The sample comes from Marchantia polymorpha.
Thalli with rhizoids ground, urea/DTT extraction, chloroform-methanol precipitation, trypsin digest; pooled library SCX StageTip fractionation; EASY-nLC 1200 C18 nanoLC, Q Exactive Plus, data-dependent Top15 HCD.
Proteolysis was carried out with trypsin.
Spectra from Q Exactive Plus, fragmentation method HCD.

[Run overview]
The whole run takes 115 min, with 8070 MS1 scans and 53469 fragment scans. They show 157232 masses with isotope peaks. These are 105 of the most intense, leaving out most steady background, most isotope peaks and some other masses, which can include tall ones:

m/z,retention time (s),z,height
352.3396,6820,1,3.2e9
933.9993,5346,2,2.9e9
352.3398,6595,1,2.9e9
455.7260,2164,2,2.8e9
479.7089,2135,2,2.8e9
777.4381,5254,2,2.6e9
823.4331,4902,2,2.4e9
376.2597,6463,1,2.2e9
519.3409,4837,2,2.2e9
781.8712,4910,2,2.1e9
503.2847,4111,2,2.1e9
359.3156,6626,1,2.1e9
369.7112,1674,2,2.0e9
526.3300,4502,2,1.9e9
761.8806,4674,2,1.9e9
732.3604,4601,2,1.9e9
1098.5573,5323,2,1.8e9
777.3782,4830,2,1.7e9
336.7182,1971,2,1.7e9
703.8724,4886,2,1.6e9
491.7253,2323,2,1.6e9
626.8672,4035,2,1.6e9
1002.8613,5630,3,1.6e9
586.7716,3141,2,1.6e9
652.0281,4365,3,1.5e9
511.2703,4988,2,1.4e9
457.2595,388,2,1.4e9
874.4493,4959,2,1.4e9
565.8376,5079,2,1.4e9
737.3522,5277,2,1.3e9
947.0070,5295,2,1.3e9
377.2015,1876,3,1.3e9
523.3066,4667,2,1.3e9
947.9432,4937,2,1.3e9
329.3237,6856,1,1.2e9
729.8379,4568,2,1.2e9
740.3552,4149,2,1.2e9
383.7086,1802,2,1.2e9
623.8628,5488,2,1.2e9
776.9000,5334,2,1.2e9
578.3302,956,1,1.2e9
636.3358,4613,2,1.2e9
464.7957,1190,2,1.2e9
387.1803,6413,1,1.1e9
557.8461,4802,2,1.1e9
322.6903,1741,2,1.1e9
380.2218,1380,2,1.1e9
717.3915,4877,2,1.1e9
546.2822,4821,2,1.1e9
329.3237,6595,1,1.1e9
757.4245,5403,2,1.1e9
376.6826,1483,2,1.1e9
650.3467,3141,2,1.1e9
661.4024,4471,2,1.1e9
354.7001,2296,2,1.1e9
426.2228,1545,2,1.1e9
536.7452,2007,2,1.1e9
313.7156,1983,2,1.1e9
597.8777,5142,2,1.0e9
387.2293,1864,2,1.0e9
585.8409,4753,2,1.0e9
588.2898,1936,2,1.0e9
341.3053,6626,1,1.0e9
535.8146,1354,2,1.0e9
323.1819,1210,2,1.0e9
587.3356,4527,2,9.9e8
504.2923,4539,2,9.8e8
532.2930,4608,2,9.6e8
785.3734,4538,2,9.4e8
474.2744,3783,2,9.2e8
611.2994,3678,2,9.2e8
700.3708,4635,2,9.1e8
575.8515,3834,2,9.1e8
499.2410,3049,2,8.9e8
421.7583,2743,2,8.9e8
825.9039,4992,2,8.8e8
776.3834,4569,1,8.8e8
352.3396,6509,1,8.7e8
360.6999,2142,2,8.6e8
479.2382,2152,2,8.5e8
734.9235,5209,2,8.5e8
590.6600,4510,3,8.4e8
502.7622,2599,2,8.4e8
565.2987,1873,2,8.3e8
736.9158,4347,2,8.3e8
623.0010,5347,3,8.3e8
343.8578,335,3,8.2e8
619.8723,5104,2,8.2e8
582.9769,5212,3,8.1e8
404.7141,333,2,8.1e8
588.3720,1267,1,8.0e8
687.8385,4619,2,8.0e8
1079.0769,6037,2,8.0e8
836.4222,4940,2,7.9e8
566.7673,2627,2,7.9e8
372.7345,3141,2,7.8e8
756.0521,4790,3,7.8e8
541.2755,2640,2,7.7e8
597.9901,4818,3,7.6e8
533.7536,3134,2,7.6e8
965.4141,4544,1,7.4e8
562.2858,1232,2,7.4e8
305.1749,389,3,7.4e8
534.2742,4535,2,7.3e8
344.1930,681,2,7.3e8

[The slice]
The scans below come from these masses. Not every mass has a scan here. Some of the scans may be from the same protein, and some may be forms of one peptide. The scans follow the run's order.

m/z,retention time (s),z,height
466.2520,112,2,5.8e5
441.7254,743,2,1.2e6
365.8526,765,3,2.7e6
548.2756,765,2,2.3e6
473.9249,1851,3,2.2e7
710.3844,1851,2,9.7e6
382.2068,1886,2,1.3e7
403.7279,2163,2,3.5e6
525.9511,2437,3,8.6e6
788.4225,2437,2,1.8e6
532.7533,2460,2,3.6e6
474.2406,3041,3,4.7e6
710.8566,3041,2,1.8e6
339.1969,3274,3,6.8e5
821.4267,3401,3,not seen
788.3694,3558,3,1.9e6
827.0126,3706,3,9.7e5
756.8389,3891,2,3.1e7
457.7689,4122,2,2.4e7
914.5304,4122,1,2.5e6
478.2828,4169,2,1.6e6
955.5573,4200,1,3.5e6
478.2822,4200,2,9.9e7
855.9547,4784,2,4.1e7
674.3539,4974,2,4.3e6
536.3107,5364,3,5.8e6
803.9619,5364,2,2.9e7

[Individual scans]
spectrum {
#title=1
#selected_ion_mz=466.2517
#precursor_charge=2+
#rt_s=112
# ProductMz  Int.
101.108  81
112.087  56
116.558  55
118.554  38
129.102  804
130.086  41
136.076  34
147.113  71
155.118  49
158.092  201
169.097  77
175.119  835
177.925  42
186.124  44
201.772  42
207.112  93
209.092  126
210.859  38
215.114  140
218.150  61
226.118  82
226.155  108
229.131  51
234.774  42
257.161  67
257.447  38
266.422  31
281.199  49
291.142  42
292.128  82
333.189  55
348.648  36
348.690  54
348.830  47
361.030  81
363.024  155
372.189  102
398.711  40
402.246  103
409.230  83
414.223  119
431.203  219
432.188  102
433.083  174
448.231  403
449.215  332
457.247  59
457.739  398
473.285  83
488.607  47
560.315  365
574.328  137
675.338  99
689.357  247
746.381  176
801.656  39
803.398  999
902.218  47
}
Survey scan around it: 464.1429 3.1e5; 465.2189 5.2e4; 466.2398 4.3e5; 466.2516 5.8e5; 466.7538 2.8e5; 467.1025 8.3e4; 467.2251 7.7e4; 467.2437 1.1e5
Peak labels: a1+ = 101.108, imm R-NH3 = 112.087, y1-NH3+ = 158.092, b2-NH3+ = 169.097, y1+ = 175.119, b2+ = 186.124, y2-NH3+ = 229.131, b3+ = 257.161, b4+ = 372.189, y4+ = 402.246, prec-H2O++ = 457.247, prec-NH3++ = 457.739, y5+ = 473.285, y6+ = 560.315, y7+ = 675.338, y8+ = 746.381, y9+ = 803.398
First choice: KGADSAGVAR
Assignment confidence: 0.99
Other contenders: n/a

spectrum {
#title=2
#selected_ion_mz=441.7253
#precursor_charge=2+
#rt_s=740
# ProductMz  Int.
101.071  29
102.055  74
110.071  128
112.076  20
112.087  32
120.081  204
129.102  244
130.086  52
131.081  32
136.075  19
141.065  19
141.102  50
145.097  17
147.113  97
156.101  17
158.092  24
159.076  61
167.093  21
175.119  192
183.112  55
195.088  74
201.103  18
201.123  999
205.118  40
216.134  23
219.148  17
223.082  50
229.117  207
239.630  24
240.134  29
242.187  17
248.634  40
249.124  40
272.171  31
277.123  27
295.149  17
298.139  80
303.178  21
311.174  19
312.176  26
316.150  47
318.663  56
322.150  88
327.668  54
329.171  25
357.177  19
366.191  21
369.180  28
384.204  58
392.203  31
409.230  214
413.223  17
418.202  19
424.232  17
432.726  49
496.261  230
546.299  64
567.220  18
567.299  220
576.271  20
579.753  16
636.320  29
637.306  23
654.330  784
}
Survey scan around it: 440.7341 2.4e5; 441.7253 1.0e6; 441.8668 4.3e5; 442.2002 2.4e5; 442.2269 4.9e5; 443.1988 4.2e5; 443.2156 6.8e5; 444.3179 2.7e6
Peak labels: imm H = 110.071, imm R-NH3 = 112.087, internal SA-CO = 131.081, internal SA-H2O = 141.065, y1-NH3+ = 158.092, internal SA = 159.076, y1+ = 175.119, a2+ = 201.123, b2+ = 229.117, y4-H2O++ = 239.630, y4++ = 248.634, y2-NH3+ = 295.149, b3-H2O+ = 298.139, y2+ = 312.176, b3+ = 316.150, y6-H2O++ = 318.663, internal SPH = 322.150, y6++ = 327.668, b4-H2O+ = 369.180, y3-NH3+ = 392.203, y3+ = 409.230, y4+ = 496.261, y5+ = 567.299, y6-H2O+ = 636.320, y6-NH3+ = 637.306, y6+ = 654.330
First choice: DLSASPHR
Assignment confidence: 0.99
Other contenders: n/a

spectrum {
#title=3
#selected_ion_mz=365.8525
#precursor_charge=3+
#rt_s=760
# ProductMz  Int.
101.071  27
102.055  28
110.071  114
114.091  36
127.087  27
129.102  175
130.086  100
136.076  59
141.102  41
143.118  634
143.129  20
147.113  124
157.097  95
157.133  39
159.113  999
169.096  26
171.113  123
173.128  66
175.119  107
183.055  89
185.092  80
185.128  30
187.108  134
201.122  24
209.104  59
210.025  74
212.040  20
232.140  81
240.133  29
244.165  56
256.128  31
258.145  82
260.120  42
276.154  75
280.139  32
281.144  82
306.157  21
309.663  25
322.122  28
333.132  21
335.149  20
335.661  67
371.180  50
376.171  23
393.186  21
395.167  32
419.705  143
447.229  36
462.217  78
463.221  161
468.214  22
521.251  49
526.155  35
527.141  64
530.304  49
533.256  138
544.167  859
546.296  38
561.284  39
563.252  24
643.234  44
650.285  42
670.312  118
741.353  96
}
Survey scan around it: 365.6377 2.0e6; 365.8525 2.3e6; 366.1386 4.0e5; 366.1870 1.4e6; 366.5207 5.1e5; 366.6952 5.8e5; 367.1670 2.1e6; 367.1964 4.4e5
Peak labels: imm E = 102.055, imm H = 110.071, y1-H2O+ = 129.102, y1-NH3+ = 130.086, a2+ = 143.118, y1+ = 147.113, b2+ = 171.113, b3-H2O+ = 240.133, internal SPA = 256.128, b3+ = 258.145, y2+ = 276.154, y8+++ = 280.139, internal PAH = 306.157, y6++ = 335.661, y7++ = 371.180, internal SPAH = 393.186, internal HAGE = 395.167, y8++ = 419.705, y4+ = 462.217, y9++ = 463.221, y5+ = 533.256, y6+ = 670.312, y7+ = 741.353
First choice: GLSPAHAGEEK
Assignment confidence: 0.99
Other contenders: n/a

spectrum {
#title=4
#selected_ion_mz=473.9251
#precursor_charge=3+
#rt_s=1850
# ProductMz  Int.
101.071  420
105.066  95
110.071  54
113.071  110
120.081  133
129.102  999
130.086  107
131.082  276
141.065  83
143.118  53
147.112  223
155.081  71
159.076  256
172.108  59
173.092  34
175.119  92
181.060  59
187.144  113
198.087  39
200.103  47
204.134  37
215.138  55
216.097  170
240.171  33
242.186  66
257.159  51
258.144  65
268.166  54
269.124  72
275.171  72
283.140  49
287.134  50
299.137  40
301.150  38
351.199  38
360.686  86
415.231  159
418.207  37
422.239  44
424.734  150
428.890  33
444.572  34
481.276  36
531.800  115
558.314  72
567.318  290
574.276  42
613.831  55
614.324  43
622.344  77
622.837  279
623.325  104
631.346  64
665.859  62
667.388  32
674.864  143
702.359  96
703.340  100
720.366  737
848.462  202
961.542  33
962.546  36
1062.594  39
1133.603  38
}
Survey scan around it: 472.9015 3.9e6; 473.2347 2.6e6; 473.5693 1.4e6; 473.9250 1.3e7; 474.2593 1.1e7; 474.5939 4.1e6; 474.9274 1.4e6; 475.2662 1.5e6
Peak labels: imm Q = 101.071, imm F = 120.081, y1-H2O+ = 129.102, y1-NH3+ = 130.086, a2+ = 131.082, b2-H2O+ = 141.065, y1+ = 147.112, internal AT-H2O = 155.081, b2+ = 159.076, internal QA-CO = 172.108, internal AT = 173.092, internal TI-CO = 187.144, internal SQ-H2O = 198.087, internal QA = 200.103, internal TI = 215.138, internal SQ = 216.097, internal IK = 242.186, y2-H2O+ = 257.159, y2-NH3+ = 258.144, b3-H2O+ = 269.124, y2+ = 275.171, internal QAT-H2O = 283.140, b3+ = 287.134, internal PSN = 299.137, internal QAT = 301.150, y6++ = 360.686, y3+ = 422.239, y7++ = 424.734, y8++ = 481.276, y9++ = 531.800, y10-H2O++ = 558.314, y10++ = 567.318, y11-H2O++ = 622.344, y11-NH3++ = 622.837, y11++ = 631.346, y12-H2O++ = 665.859, y12++ = 674.864, y6-H2O+ = 702.359, y6-NH3+ = 703.340, y6+ = 720.366, y7+ = 848.462, y8+ = 961.542, y8+ isotope = 962.546, y9+ = 1062.594
First choice: ASQATIKPSNFQK
Assignment confidence: 0.99
Other contenders: n/a

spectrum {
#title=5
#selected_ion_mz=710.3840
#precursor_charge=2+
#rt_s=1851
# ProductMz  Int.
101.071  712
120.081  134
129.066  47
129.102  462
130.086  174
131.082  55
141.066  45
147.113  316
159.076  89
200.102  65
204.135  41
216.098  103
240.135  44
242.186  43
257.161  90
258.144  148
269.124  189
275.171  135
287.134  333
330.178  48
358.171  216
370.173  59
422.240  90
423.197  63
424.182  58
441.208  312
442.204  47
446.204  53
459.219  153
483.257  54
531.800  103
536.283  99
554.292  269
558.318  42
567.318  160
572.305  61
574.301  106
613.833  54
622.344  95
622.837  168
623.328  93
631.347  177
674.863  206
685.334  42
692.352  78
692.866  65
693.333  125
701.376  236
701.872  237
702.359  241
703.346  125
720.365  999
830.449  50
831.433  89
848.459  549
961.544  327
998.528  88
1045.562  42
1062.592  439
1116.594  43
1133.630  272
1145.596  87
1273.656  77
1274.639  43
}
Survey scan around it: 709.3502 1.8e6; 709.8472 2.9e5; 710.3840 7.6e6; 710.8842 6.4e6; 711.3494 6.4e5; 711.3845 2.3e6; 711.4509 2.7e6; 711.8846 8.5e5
The same neutral mass as scan 4, in a different charge state and at about the same time. Shared peaks include scan 4's y6+, y7+, y8+, y9+, y9++, y10++, y11++ and y12++.
Peak labels: imm Q = 101.071, imm F = 120.081, y1-H2O+ = 129.102, y1-NH3+ = 130.086, a2+ = 131.082, b2-H2O+ = 141.066, y1+ = 147.113, b2+ = 159.076, internal QA = 200.102, internal SQ = 216.098, internal IK = 242.186, y2-H2O+ = 257.161, y2-NH3+ = 258.144, b3-H2O+ = 269.124, y2+ = 275.171, b3+ = 287.134, a4+ = 330.178, b4+ = 358.171, y3+ = 422.240, b5-H2O+ = 441.208, internal PSNF = 446.204, b5+ = 459.219, y9++ = 531.800, y4+ = 536.283, b6-H2O+ = 554.292, y10-H2O++ = 558.318, y10++ = 567.318, b6+ = 572.305, y11-H2O++ = 622.344, y11-NH3++ = 622.837, y11++ = 631.347, y12++ = 674.863, prec-H2O++ = 701.376, prec-NH3++ = 701.872, y6-H2O+ = 702.359, y6-NH3+ = 703.346, y6+ = 720.365, y7-H2O+ = 830.449, y7-NH3+ = 831.433, y7+ = 848.459, y8+ = 961.544, b10+ = 998.528, y9-NH3+ = 1045.562, y9+ = 1062.592, y10-NH3+ = 1116.594, y10+ = 1133.630, b11+ = 1145.596, b12+ = 1273.656
First choice: ASQATIKPSNFQK
Assignment confidence: 0.99
Other contenders: n/a

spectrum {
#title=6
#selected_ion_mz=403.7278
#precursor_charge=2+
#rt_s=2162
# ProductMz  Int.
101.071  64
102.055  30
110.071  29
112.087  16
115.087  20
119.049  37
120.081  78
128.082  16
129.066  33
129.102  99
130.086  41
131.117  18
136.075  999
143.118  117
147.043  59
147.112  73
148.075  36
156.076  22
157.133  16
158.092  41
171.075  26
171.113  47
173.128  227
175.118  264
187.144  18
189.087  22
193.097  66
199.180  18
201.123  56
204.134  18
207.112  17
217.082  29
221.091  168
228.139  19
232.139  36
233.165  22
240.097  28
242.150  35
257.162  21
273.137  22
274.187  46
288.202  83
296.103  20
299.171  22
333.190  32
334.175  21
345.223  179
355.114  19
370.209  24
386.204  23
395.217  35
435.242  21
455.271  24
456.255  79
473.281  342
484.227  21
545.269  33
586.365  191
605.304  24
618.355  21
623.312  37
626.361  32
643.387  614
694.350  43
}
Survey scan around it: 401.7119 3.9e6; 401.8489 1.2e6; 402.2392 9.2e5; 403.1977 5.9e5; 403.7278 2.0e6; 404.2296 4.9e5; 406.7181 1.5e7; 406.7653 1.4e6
Peak labels: imm Q = 101.071, imm R-NH3 = 112.087, imm Y = 136.075, internal GL-CO = 143.118, y1-NH3+ = 158.092, internal GL = 171.113, y1+ = 175.118, a2+ = 193.097, b2+ = 221.091, internal LQ = 242.150, y2-NH3+ = 257.162, y2+ = 274.187, internal GLQ = 299.171, b3+ = 334.175, y3+ = 345.223, internal GLQA = 370.209, prec-NH3++ = 395.217, y4-H2O+ = 455.271, y4-NH3+ = 456.255, y4+ = 473.281, y5+ = 586.365, y6-NH3+ = 626.361, y6+ = 643.387
First choice: YGLQAVR
Assignment confidence: 0.99
Other contenders: n/a

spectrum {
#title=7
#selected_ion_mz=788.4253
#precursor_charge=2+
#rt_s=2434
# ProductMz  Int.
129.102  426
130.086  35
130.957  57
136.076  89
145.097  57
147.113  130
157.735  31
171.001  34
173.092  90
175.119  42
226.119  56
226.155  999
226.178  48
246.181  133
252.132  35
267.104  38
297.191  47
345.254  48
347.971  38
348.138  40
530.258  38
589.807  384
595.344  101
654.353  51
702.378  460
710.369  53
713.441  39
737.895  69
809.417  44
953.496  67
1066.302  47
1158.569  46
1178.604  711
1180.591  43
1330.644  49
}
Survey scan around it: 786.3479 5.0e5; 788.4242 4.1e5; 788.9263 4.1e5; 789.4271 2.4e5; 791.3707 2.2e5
Peak labels: y1-H2O+ = 129.102, y1-NH3+ = 130.086, imm Y = 136.076, a2+ = 145.097, y1+ = 147.113, b2+ = 173.092, internal PQ = 226.119, internal PK = 226.155, y2+ = 246.181, b3-H2O+ = 252.132, internal APK = 297.191, y3+ = 345.254, y11++ = 589.807, y5+ = 595.344, y13++ = 702.378, y14++ = 737.895, y9+ = 953.496, y11+ = 1178.604, b13+ = 1330.644
First choice: TAPKPQSGVDSYVVK
Assignment confidence: 0.99
Other contenders: n/a

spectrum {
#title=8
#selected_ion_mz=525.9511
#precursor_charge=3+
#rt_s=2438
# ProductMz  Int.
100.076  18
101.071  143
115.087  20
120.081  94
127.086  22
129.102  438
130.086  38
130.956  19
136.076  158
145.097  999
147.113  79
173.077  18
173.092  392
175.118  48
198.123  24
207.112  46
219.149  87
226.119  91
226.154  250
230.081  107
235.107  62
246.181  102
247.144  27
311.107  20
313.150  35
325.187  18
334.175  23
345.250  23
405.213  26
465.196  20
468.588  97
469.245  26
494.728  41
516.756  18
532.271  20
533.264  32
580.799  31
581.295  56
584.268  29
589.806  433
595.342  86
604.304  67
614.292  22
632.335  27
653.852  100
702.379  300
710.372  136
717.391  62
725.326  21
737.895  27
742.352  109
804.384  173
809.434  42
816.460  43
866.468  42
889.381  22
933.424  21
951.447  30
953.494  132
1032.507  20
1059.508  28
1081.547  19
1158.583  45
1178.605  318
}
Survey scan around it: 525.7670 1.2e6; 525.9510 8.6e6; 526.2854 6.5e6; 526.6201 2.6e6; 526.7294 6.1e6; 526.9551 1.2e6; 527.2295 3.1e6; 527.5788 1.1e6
Same neutral mass as scan 7, at another charge and at about the same time. The peaks in common include that scan's y2+, y3+, y5+, y9+, y11+, y11++, y13++ and y14++.
Peak labels: imm Q = 101.071, y1-H2O+ = 129.102, y1-NH3+ = 130.086, imm Y = 136.076, a2+ = 145.097, y1+ = 147.113, b2+ = 173.092, internal PQ-CO = 198.123, internal PQ = 226.119, internal PK = 226.154, y2+ = 246.181, internal PQS = 313.150, y3+ = 345.250, internal VDSY = 465.196, y13+++ = 468.588, y10-H2O++ = 532.271, y11-H2O++ = 580.799, y11-NH3++ = 581.295, internal PQSGVD = 584.268, y11++ = 589.806, y5+ = 595.342, y12++ = 653.852, y13++ = 702.379, y14++ = 737.895, y7+ = 809.434, b9+ = 866.468, y9+ = 953.494, y10+ = 1081.547, y11+ = 1178.605
First choice: TAPKPQSGVDSYVVK
Assignment confidence: 0.99
Other contenders: n/a

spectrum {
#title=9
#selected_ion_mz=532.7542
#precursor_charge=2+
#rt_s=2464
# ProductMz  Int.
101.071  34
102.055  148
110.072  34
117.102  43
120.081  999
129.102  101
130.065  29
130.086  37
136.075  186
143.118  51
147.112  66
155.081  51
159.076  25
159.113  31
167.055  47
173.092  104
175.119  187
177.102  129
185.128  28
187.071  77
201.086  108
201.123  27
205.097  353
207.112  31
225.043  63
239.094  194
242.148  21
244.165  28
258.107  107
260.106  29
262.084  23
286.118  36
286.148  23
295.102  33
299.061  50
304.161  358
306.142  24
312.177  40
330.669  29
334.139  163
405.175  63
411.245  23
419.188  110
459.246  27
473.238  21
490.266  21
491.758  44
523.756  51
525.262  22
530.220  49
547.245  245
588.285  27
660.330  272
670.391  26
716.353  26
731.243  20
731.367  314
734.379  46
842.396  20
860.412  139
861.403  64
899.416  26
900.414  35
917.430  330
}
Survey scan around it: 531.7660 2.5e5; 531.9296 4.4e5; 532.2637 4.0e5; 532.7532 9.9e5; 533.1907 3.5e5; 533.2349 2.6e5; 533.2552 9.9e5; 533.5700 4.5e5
Peak labels: imm Q = 101.071, imm E = 102.055, imm F = 120.081, internal GE-CO = 159.076, internal EA-CO = 173.092, y1+ = 175.119, a2+ = 177.102, internal AL = 185.128, internal GE = 187.071, internal EA = 201.086, b2+ = 205.097, internal LQ = 242.148, internal GEA = 258.107, y2-H2O+ = 286.148, y2+ = 304.161, a3+ = 306.142, y5++ = 330.669, b3+ = 334.139, b4+ = 405.175, y3+ = 419.188, y4-NH3+ = 530.220, y4+ = 547.245, y5+ = 660.330, y6+ = 731.367, y7-H2O+ = 842.396, y7+ = 860.412, y8-H2O+ = 899.416, y8+ = 917.430
First choice: FGEALQDER
Assignment confidence: 0.99
Other contenders: n/a

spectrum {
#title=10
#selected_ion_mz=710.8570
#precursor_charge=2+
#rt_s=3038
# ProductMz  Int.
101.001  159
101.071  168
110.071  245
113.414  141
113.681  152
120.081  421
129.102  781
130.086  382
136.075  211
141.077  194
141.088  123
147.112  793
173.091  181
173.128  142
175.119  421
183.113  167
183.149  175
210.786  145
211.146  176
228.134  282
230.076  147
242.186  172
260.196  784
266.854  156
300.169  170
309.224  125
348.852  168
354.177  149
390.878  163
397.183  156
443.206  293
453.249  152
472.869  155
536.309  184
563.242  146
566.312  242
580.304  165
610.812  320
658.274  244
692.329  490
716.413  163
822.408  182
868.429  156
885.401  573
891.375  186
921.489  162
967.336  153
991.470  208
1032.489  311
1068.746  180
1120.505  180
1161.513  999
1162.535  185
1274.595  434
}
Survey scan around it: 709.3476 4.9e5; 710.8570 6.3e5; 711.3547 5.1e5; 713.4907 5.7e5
Peak labels: imm Q = 101.071, imm F = 120.081, y1-H2O+ = 129.102, y1-NH3+ = 130.086, y1+ = 147.112, a2+ = 173.091, internal QV = 228.134, y2-H2O+ = 242.186, y2+ = 260.196, b4-NH3+ = 397.183, b8++ = 443.206, y4+ = 536.309, y10++ = 610.812, b6+ = 658.274, b8+ = 885.401, b10+ = 1161.513, b11+ = 1274.595
First choice: AEGREDQVFELK
Assignment confidence: 0.99
Other contenders: n/a

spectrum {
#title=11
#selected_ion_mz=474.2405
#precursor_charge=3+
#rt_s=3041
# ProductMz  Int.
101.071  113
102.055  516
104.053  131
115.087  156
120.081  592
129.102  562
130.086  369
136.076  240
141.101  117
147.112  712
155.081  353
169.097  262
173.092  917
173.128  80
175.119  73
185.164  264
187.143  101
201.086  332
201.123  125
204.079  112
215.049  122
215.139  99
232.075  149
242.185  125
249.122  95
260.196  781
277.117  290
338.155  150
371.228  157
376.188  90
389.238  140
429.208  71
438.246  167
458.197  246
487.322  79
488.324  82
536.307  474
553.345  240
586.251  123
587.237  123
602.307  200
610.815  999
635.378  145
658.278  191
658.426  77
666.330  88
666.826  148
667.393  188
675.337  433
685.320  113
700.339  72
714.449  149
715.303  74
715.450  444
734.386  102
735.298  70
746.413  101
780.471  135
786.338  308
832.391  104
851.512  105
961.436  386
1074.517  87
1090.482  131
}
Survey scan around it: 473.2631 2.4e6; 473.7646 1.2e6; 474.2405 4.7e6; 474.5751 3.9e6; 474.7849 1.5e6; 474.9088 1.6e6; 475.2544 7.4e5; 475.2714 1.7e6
Same neutral mass as scan 10, at another charge and at about the same time. The peaks in common include scan 10's b6+, y1+, y2+, y4+ and y10++.
Peak labels: imm Q = 101.071, imm E = 102.055, imm F = 120.081, y1-H2O+ = 129.102, y1-NH3+ = 130.086, y1+ = 147.112, a2+ = 173.092, b2+ = 201.086, y2-H2O+ = 242.185, internal FE-CO = 249.122, y2+ = 260.196, internal FE = 277.117, y3-H2O+ = 371.228, internal VFE = 376.188, y3+ = 389.238, internal GRED = 458.197, y4+ = 536.307, y10-NH3++ = 602.307, y10++ = 610.815, y5+ = 635.378, b6+ = 658.278, y11-H2O++ = 666.330, y11-NH3++ = 666.826, y11++ = 675.337, y6-NH3+ = 746.413, b7+ = 786.338
First choice: AEGREDQVFELK
Assignment confidence: 0.99
Other contenders: n/a

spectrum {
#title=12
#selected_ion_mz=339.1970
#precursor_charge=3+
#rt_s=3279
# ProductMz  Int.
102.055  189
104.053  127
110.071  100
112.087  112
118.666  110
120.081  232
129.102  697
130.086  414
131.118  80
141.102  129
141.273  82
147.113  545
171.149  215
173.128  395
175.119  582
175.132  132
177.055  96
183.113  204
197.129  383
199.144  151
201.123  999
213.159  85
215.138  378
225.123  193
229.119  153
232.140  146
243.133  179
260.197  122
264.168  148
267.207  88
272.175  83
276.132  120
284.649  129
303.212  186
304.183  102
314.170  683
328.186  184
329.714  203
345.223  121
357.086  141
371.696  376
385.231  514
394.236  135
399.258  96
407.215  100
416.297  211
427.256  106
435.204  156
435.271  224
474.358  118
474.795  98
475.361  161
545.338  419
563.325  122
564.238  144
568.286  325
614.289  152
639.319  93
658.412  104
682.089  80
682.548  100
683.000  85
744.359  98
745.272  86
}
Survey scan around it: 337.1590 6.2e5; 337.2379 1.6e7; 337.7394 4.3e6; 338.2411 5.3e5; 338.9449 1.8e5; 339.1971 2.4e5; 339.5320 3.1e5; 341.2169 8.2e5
Peak labels: imm E = 102.055, imm R-NH3 = 112.087, y1+ = 175.119, a2+ = 201.123, b2+ = 229.119, y4-H2O++ = 264.168, y2+ = 303.212, y5++ = 329.714, y6-H2O++ = 385.231, y6++ = 394.236, y3+ = 416.297, y4+ = 545.338, y5+ = 658.412
First choice: DLELELKR
Assignment confidence: 0.90
Other contenders: n/a

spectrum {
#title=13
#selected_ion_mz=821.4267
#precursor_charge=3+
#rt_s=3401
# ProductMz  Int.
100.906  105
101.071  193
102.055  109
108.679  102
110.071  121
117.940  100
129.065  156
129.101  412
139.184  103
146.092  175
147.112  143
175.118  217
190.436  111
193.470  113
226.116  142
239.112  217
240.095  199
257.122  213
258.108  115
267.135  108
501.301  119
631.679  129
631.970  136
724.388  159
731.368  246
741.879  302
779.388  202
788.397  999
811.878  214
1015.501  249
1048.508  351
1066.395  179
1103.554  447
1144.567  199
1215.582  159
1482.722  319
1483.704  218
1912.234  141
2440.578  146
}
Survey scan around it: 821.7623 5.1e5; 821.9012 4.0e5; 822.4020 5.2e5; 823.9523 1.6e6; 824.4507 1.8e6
Peak labels: a1+ = 101.071, imm E = 102.055, y1+ = 175.118, b2-H2O+ = 239.112, b2-NH3+ = 240.095, b2+ = 257.122, internal AEG = 258.108, b14++ = 724.388, y7+ = 731.368, y16++ = 741.879, b16-H2O++ = 779.388, y8+ = 788.397, y11+ = 1015.501, y23++ = 1103.554, y12+ = 1144.567, y13+ = 1215.582
First choice: QQPVENGKVPGIAEGAVGGQTAQAR
Assignment confidence: 0.90
Other contenders: n/a

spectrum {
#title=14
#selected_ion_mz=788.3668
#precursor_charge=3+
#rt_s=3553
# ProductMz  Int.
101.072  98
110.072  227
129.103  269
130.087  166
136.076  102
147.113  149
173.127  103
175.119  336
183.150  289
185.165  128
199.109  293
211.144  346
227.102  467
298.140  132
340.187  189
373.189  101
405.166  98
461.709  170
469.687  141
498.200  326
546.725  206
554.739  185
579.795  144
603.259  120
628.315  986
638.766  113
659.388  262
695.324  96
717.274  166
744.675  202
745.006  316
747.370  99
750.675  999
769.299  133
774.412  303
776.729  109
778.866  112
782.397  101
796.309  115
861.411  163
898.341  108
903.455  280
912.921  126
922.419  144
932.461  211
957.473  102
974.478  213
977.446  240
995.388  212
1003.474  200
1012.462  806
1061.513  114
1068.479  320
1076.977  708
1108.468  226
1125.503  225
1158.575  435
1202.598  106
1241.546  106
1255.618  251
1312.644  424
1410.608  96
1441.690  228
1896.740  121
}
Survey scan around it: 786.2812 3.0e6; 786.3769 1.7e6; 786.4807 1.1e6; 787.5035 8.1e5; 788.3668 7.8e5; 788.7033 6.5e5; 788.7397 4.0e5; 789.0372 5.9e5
Peak labels: imm H = 110.072, y1+ = 175.119, a2+ = 183.150, internal PE-CO = 199.109, b2+ = 211.144, internal PE = 227.102, internal PEA = 298.140, b3+ = 340.187, b8++ = 461.709, b10++ = 554.739, y11++ = 579.795, b11++ = 603.259, y12++ = 628.315, y6+ = 659.388, y21+++ = 750.675, y7+ = 774.412, y8+ = 903.455, b8+ = 922.419, y9-NH3+ = 957.473, y9+ = 974.478, y19-H2O++ = 1003.474, y19++ = 1012.462, y10+ = 1061.513, y20-NH3++ = 1068.479, y20++ = 1076.977, b10+ = 1108.468, y21++ = 1125.503, y11+ = 1158.575, y12+ = 1255.618, y13+ = 1312.644, y14+ = 1441.690
First choice: LPEAENMHEGPPSAEDNGTLVR
Assignment confidence: 0.99
Other contenders: n/a

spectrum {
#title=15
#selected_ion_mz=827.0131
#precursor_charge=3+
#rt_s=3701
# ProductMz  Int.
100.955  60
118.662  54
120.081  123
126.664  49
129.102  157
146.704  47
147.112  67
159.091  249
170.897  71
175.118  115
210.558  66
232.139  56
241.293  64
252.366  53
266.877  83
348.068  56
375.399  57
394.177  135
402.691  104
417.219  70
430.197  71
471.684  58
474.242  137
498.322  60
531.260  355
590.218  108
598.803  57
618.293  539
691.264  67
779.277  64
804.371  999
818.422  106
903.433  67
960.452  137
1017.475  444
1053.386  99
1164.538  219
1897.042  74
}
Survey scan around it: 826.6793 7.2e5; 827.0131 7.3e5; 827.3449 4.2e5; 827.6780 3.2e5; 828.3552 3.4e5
Peak labels: imm F = 120.081, imm W = 159.091, y1+ = 175.118, y2+ = 232.139, y9-NH3++ = 394.177, y9++ = 402.691, y5+ = 417.219, b4+ = 430.197, y6+ = 474.242, y7+ = 531.260, b5+ = 590.218, y8+ = 618.293, b6+ = 691.264, b14-H2O++ = 779.277, y9+ = 804.371, y10+ = 903.433, y11+ = 960.452, y12+ = 1017.475, b9+ = 1053.386, y13+ = 1164.538
First choice: KDDAC[Carbamidomethyl]TSM[Oxidation]QC[Carbamidomethyl]TFGGVWSGGGGAGR at M+1
Assignment confidence: 0.99
Other contenders: n/a

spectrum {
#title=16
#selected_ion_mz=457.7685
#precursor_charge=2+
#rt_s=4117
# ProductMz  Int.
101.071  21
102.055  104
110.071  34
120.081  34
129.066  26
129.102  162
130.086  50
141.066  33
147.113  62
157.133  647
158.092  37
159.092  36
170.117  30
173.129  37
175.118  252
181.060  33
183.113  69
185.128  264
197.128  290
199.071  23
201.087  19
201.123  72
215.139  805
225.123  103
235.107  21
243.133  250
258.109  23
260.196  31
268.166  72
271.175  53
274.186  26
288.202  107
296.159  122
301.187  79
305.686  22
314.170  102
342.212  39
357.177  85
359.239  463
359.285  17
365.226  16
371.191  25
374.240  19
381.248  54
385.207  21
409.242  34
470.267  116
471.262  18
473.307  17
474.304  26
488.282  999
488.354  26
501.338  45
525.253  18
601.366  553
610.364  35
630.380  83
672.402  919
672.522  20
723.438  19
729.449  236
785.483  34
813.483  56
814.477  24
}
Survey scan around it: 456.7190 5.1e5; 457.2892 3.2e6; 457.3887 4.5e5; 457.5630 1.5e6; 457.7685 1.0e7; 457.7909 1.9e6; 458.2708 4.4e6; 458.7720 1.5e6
Peak labels: a1+ = 102.055, internal LA-CO = 157.133, y1-NH3+ = 158.092, y1+ = 175.118, internal LA = 185.128, internal EA = 201.087, a2+ = 215.139, b2-H2O+ = 225.123, b2+ = 243.133, y2-NH3+ = 271.175, y2+ = 288.202, b3-H2O+ = 296.159, y5++ = 301.187, b3+ = 314.170, y3-NH3+ = 342.212, y3+ = 359.239, internal ALEA = 385.207, b4-H2O+ = 409.242, y4-H2O+ = 470.267, y4+ = 488.282, y5+ = 601.366, y6+ = 672.402, y7+ = 785.483
First choice: ELALEALR
Assignment confidence: 0.99
Other contenders: n/a

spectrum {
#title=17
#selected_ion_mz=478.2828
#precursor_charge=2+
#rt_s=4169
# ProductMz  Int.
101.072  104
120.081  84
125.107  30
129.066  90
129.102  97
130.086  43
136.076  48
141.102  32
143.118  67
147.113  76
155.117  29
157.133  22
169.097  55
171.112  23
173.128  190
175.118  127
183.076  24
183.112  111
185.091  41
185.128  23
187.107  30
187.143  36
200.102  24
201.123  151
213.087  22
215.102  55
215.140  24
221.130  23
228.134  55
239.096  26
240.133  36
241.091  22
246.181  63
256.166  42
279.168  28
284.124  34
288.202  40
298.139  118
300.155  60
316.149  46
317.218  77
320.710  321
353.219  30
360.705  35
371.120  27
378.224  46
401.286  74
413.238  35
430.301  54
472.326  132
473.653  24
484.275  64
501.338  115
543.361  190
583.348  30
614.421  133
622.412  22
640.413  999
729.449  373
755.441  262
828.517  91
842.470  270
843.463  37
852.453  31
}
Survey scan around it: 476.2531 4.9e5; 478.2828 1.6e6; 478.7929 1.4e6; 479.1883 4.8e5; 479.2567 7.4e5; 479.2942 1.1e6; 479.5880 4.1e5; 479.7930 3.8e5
Peak labels: internal PA-CO = 141.102, internal AL-CO = 157.133, internal PA = 169.097, a2+ = 173.128, y1+ = 175.118, b2-H2O+ = 183.112, internal DP-CO = 185.091, internal AL = 185.128, b2+ = 201.123, internal DP = 213.087, internal PAA = 240.133, internal AAL = 256.166, internal DPA = 284.124, y2+ = 288.202, b3-H2O+ = 298.139, b3+ = 316.149, y6++ = 320.710, internal PAAL = 353.219, y7++ = 378.224, y3+ = 401.286, y4+ = 472.326, y5+ = 543.361, y6+ = 640.413, y7+ = 755.441, y8+ = 842.470
First choice: LSDPAALLR
Assignment confidence: 0.99
Other contenders: n/a
Likely interfering peptide: GAVDLALAVK, 2+, precursor 478.79. Ions: b2+ = 129.066, y1+ = 147.113, b3+ = 228.134, y2+ = 246.181, y3+ = 317.218, y4+ = 430.301, y5+ = 501.338, y6+ = 614.421, y7+ = 729.449, y8+ = 828.517

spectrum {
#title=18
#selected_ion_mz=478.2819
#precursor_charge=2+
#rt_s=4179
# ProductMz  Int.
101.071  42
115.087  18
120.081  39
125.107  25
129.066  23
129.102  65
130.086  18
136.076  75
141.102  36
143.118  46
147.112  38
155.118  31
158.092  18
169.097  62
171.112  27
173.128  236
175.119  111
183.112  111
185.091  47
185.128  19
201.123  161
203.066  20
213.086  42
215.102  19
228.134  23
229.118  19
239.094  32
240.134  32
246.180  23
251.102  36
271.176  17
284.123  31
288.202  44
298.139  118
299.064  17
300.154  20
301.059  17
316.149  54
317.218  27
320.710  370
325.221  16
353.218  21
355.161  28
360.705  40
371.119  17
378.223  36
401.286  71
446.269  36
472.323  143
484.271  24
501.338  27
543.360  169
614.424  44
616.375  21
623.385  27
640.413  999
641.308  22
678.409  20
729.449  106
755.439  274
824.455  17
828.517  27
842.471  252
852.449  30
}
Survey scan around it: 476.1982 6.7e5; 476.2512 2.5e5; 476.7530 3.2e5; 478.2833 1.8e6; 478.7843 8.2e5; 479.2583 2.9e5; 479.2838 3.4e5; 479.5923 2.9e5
The same precursor as scan 17 and at about the same time. Shared peaks include that scan's y3+, y4+, y5+, y6+, y6++, y7+, y7++ and y8+.
Peak labels: internal PA-CO = 141.102, y1-NH3+ = 158.092, internal PA = 169.097, a2+ = 173.128, y1+ = 175.119, b2-H2O+ = 183.112, internal DP-CO = 185.091, internal AL = 185.128, b2+ = 201.123, internal SD = 203.066, internal DP = 213.086, internal PAA = 240.134, y2-NH3+ = 271.176, internal DPA = 284.123, y2+ = 288.202, b3-H2O+ = 298.139, b3+ = 316.149, y6++ = 320.710, internal PAAL = 353.218, internal DPAA = 355.161, y7++ = 378.223, y3+ = 401.286, y4+ = 472.323, y5+ = 543.360, y6-NH3+ = 623.385, y6+ = 640.413, y7+ = 755.439, y8-H2O+ = 824.455, y8+ = 842.471
First choice: LSDPAALLR
Assignment confidence: 0.99
Other contenders: n/a
Likely interfering peptide: GAVDLALAVK, 2+, precursor 478.79. Ions: b2+ = 129.066, y1+ = 147.112, b3+ = 228.134, y2+ = 246.180, y3+ = 317.218, y5+ = 501.338, y6+ = 614.424, y7+ = 729.449, y8+ = 828.517

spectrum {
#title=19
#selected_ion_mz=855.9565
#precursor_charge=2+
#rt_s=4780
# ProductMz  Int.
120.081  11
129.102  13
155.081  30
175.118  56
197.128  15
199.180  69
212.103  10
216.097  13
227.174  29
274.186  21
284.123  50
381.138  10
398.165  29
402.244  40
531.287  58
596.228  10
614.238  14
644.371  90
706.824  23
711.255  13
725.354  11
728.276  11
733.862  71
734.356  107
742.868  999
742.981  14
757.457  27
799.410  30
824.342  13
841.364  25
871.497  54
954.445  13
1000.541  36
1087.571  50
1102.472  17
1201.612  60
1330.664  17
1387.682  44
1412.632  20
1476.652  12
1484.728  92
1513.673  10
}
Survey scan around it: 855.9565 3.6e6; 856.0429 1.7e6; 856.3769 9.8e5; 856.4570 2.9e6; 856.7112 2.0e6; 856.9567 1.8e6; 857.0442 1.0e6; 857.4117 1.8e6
Peak labels: internal PG = 155.081, y1+ = 175.118, a2+ = 199.180, b2+ = 227.174, y2+ = 274.186, internal PGE = 284.123, internal PGEN = 398.165, y3+ = 402.244, y4+ = 531.287, internal PGENSE = 614.238, y5+ = 644.371, y13-H2O++ = 733.862, y13-NH3++ = 734.356, y13++ = 742.868, y6+ = 757.457, y14++ = 799.410, y7+ = 871.497, b9+ = 954.445, y8+ = 1000.541, y9+ = 1087.571, y10+ = 1201.612, y11+ = 1330.664, y12+ = 1387.682, y13+ = 1484.728
First choice: LLPGENSENILEQVR
Assignment confidence: 0.99
Other contenders: n/a

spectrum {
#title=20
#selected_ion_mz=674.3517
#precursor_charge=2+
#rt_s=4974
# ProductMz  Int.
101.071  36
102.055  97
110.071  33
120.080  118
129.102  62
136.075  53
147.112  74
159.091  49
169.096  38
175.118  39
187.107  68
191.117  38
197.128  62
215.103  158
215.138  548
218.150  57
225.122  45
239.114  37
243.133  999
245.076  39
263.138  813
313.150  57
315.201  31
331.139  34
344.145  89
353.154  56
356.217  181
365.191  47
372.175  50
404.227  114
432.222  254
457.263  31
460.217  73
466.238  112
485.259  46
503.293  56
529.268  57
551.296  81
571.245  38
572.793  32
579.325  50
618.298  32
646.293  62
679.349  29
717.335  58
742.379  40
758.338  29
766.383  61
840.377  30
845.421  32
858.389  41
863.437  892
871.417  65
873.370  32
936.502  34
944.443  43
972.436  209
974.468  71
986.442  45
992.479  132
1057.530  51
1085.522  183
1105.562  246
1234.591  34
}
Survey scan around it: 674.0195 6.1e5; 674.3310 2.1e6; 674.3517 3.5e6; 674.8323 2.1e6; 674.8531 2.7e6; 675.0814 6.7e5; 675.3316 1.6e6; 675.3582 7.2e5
Peak labels: imm Q = 101.071, imm E = 102.055, imm F = 120.080, y1-H2O+ = 129.102, y1+ = 147.112, imm W = 159.091, a2+ = 215.138, y2+ = 218.150, b2-H2O+ = 225.122, b2+ = 243.133, internal PSQ = 313.150, b3+ = 356.217, internal ELE = 372.175, y3+ = 404.227, y7++ = 432.222, a4+ = 457.263, internal PSQF = 460.217, b4+ = 485.259, y4+ = 551.296, internal PSQFW = 646.293, y5+ = 679.349, internal PSQFWA = 717.335, y6+ = 766.383, y7-H2O+ = 845.421, y7+ = 863.437, y8-H2O+ = 974.468, y8+ = 992.479, y9+ = 1105.562
First choice: LELEPSQFWAK
Assignment confidence: 0.99
Other contenders: n/a

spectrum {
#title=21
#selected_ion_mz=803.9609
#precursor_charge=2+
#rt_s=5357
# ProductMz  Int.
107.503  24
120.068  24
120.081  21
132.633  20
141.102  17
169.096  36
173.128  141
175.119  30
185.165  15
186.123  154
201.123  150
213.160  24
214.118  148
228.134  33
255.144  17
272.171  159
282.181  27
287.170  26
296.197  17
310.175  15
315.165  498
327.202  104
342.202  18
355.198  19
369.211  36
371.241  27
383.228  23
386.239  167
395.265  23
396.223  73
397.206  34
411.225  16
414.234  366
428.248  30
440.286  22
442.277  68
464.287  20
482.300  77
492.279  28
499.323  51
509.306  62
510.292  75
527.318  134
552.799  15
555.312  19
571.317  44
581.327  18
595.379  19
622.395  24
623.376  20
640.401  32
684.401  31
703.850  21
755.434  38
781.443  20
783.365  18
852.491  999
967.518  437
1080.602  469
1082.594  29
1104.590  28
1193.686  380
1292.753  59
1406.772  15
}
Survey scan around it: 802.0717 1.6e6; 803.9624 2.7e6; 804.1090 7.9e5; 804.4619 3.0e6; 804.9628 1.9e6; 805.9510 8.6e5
Peak labels: internal PA-CO = 141.102, internal PA = 169.096, a2+ = 173.128, y1+ = 175.119, internal VL-CO = 185.165, internal NV-CO = 186.123, b2+ = 201.123, internal VL = 213.160, internal NV = 214.118, internal LN = 228.134, y2-NH3+ = 255.144, y2+ = 272.171, internal PAL = 282.181, a3+ = 287.170, b3+ = 315.165, internal LNV = 327.202, internal LLD = 342.202, y3+ = 371.241, a4+ = 386.239, b4-H2O+ = 396.223, b4-NH3+ = 397.206, internal PALE = 411.225, b4+ = 414.234, internal LNVL = 440.286, y4+ = 442.277, a5+ = 499.323, b5-H2O+ = 509.306, b5-NH3+ = 510.292, b5+ = 527.318, y5+ = 571.317, internal PALEAV = 581.327, b6-H2O+ = 622.395, b6-NH3+ = 623.376, b6+ = 640.401, y6+ = 684.401, b7+ = 755.434, y9+ = 967.518, y10+ = 1080.602, y11+ = 1193.686, y12+ = 1292.753
First choice: SLNVLLDPALEAVPR
Assignment confidence: 0.99
Other contenders: n/a

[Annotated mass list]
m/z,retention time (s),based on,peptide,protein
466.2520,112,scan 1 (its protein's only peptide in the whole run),KGADSAGVAR,E2 ubiquitin-conjugating enzyme (A0AAF6BXV5) (rests on one peptide)
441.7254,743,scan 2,DLSASPHR,Dynamin-type G domain-containing protein (A0A176VUA7)
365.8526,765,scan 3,GLSPAHAGEEK,Phosphate transporter (A0A176VNG2)
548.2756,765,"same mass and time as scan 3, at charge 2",GLSPAHAGEEK,Phosphate transporter (A0A176VNG2)
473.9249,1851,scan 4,ASQATIKPSNFQK,Apyrase (A0A176WMI0)
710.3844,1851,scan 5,ASQATIKPSNFQK,Apyrase (A0A176WMI0)
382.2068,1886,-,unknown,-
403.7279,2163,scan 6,YGLQAVR,Apyrase (A0A176WMI0)
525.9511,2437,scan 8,TAPKPQSGVDSYVVK,Apyrase (A0A176WMI0)
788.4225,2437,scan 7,TAPKPQSGVDSYVVK,Apyrase (A0A176WMI0)
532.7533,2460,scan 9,FGEALQDER,Dynamin-type G domain-containing protein (A0A176VUA7)
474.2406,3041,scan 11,AEGREDQVFELK,Uncharacterized protein (A0A2R6XMI1)
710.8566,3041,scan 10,AEGREDQVFELK,Uncharacterized protein (A0A2R6XMI1)
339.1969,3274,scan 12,DLELELKR,Dynamin-type G domain-containing protein (A0A176VUA7)
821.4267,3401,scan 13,QQPVENGKVPGIAEGAVGGQTAQAR,Dynamin-type G domain-containing protein (A0A176VUA7)
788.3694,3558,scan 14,LPEAENMHEGPPSAEDNGTLVR,Phosphate transporter (A0A176VNG2)
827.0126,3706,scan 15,KDDAC[Carbamidomethyl]TSM[Oxidation]QC[Carbamidomethyl]TFGGVWSGGGGAGR at M+1,Apyrase (A0A176WMI0)
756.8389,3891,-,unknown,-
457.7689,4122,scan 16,ELALEALR,Apyrase (A0A176WMI0)
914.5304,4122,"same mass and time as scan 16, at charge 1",ELALEALR,Apyrase (A0A176WMI0)
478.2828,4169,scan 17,LSDPAALLR,Uncharacterized protein (A0A2R6XMI1)
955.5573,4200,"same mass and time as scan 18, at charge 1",LSDPAALLR,Uncharacterized protein (A0A2R6XMI1)
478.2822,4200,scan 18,LSDPAALLR,Uncharacterized protein (A0A2R6XMI1)
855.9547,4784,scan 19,LLPGENSENILEQVR,Apyrase (A0A176WMI0)
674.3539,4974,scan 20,LELEPSQFWAK,Dynamin-type G domain-containing protein (A0A176VUA7)
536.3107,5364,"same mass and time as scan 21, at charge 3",SLNVLLDPALEAVPR,Apyrase (A0A176WMI0)
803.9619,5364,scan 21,SLNVLLDPALEAVPR,Apyrase (A0A176WMI0)

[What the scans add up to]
- Scans 2, 9, 12, 13 and 20: 5 peptides of Dynamin-type G domain-containing protein (AXG93_1633s1050, A0A176VUA7). These scans cover residues 172-179, 291-301, 564-572, 785-809 and 901-908 of its 949 residues.
- Scans 3 and 14: 2 peptides of Phosphate transporter (AXG93_138s1020, A0A176VNG2). These scans cover residues 362-394 of its 873 residues.
- Scans 4, 5, 6, 7, 8, 15, 16, 19 and 21: 7 peptides of Apyrase (AXG93_4689s1210, A0A176WMI0). These scans cover residues 300-314, 332-346, 415-429, 447-453, 500-531 and 555-567 of its 645 residues.
- Scans 10, 11, 17 and 18: 2 peptides of Uncharacterized protein (MARPO_0008s0081, A0A2R6XMI1). These scans cover residues 189-200 and 1418-1426 of its 1534 residues.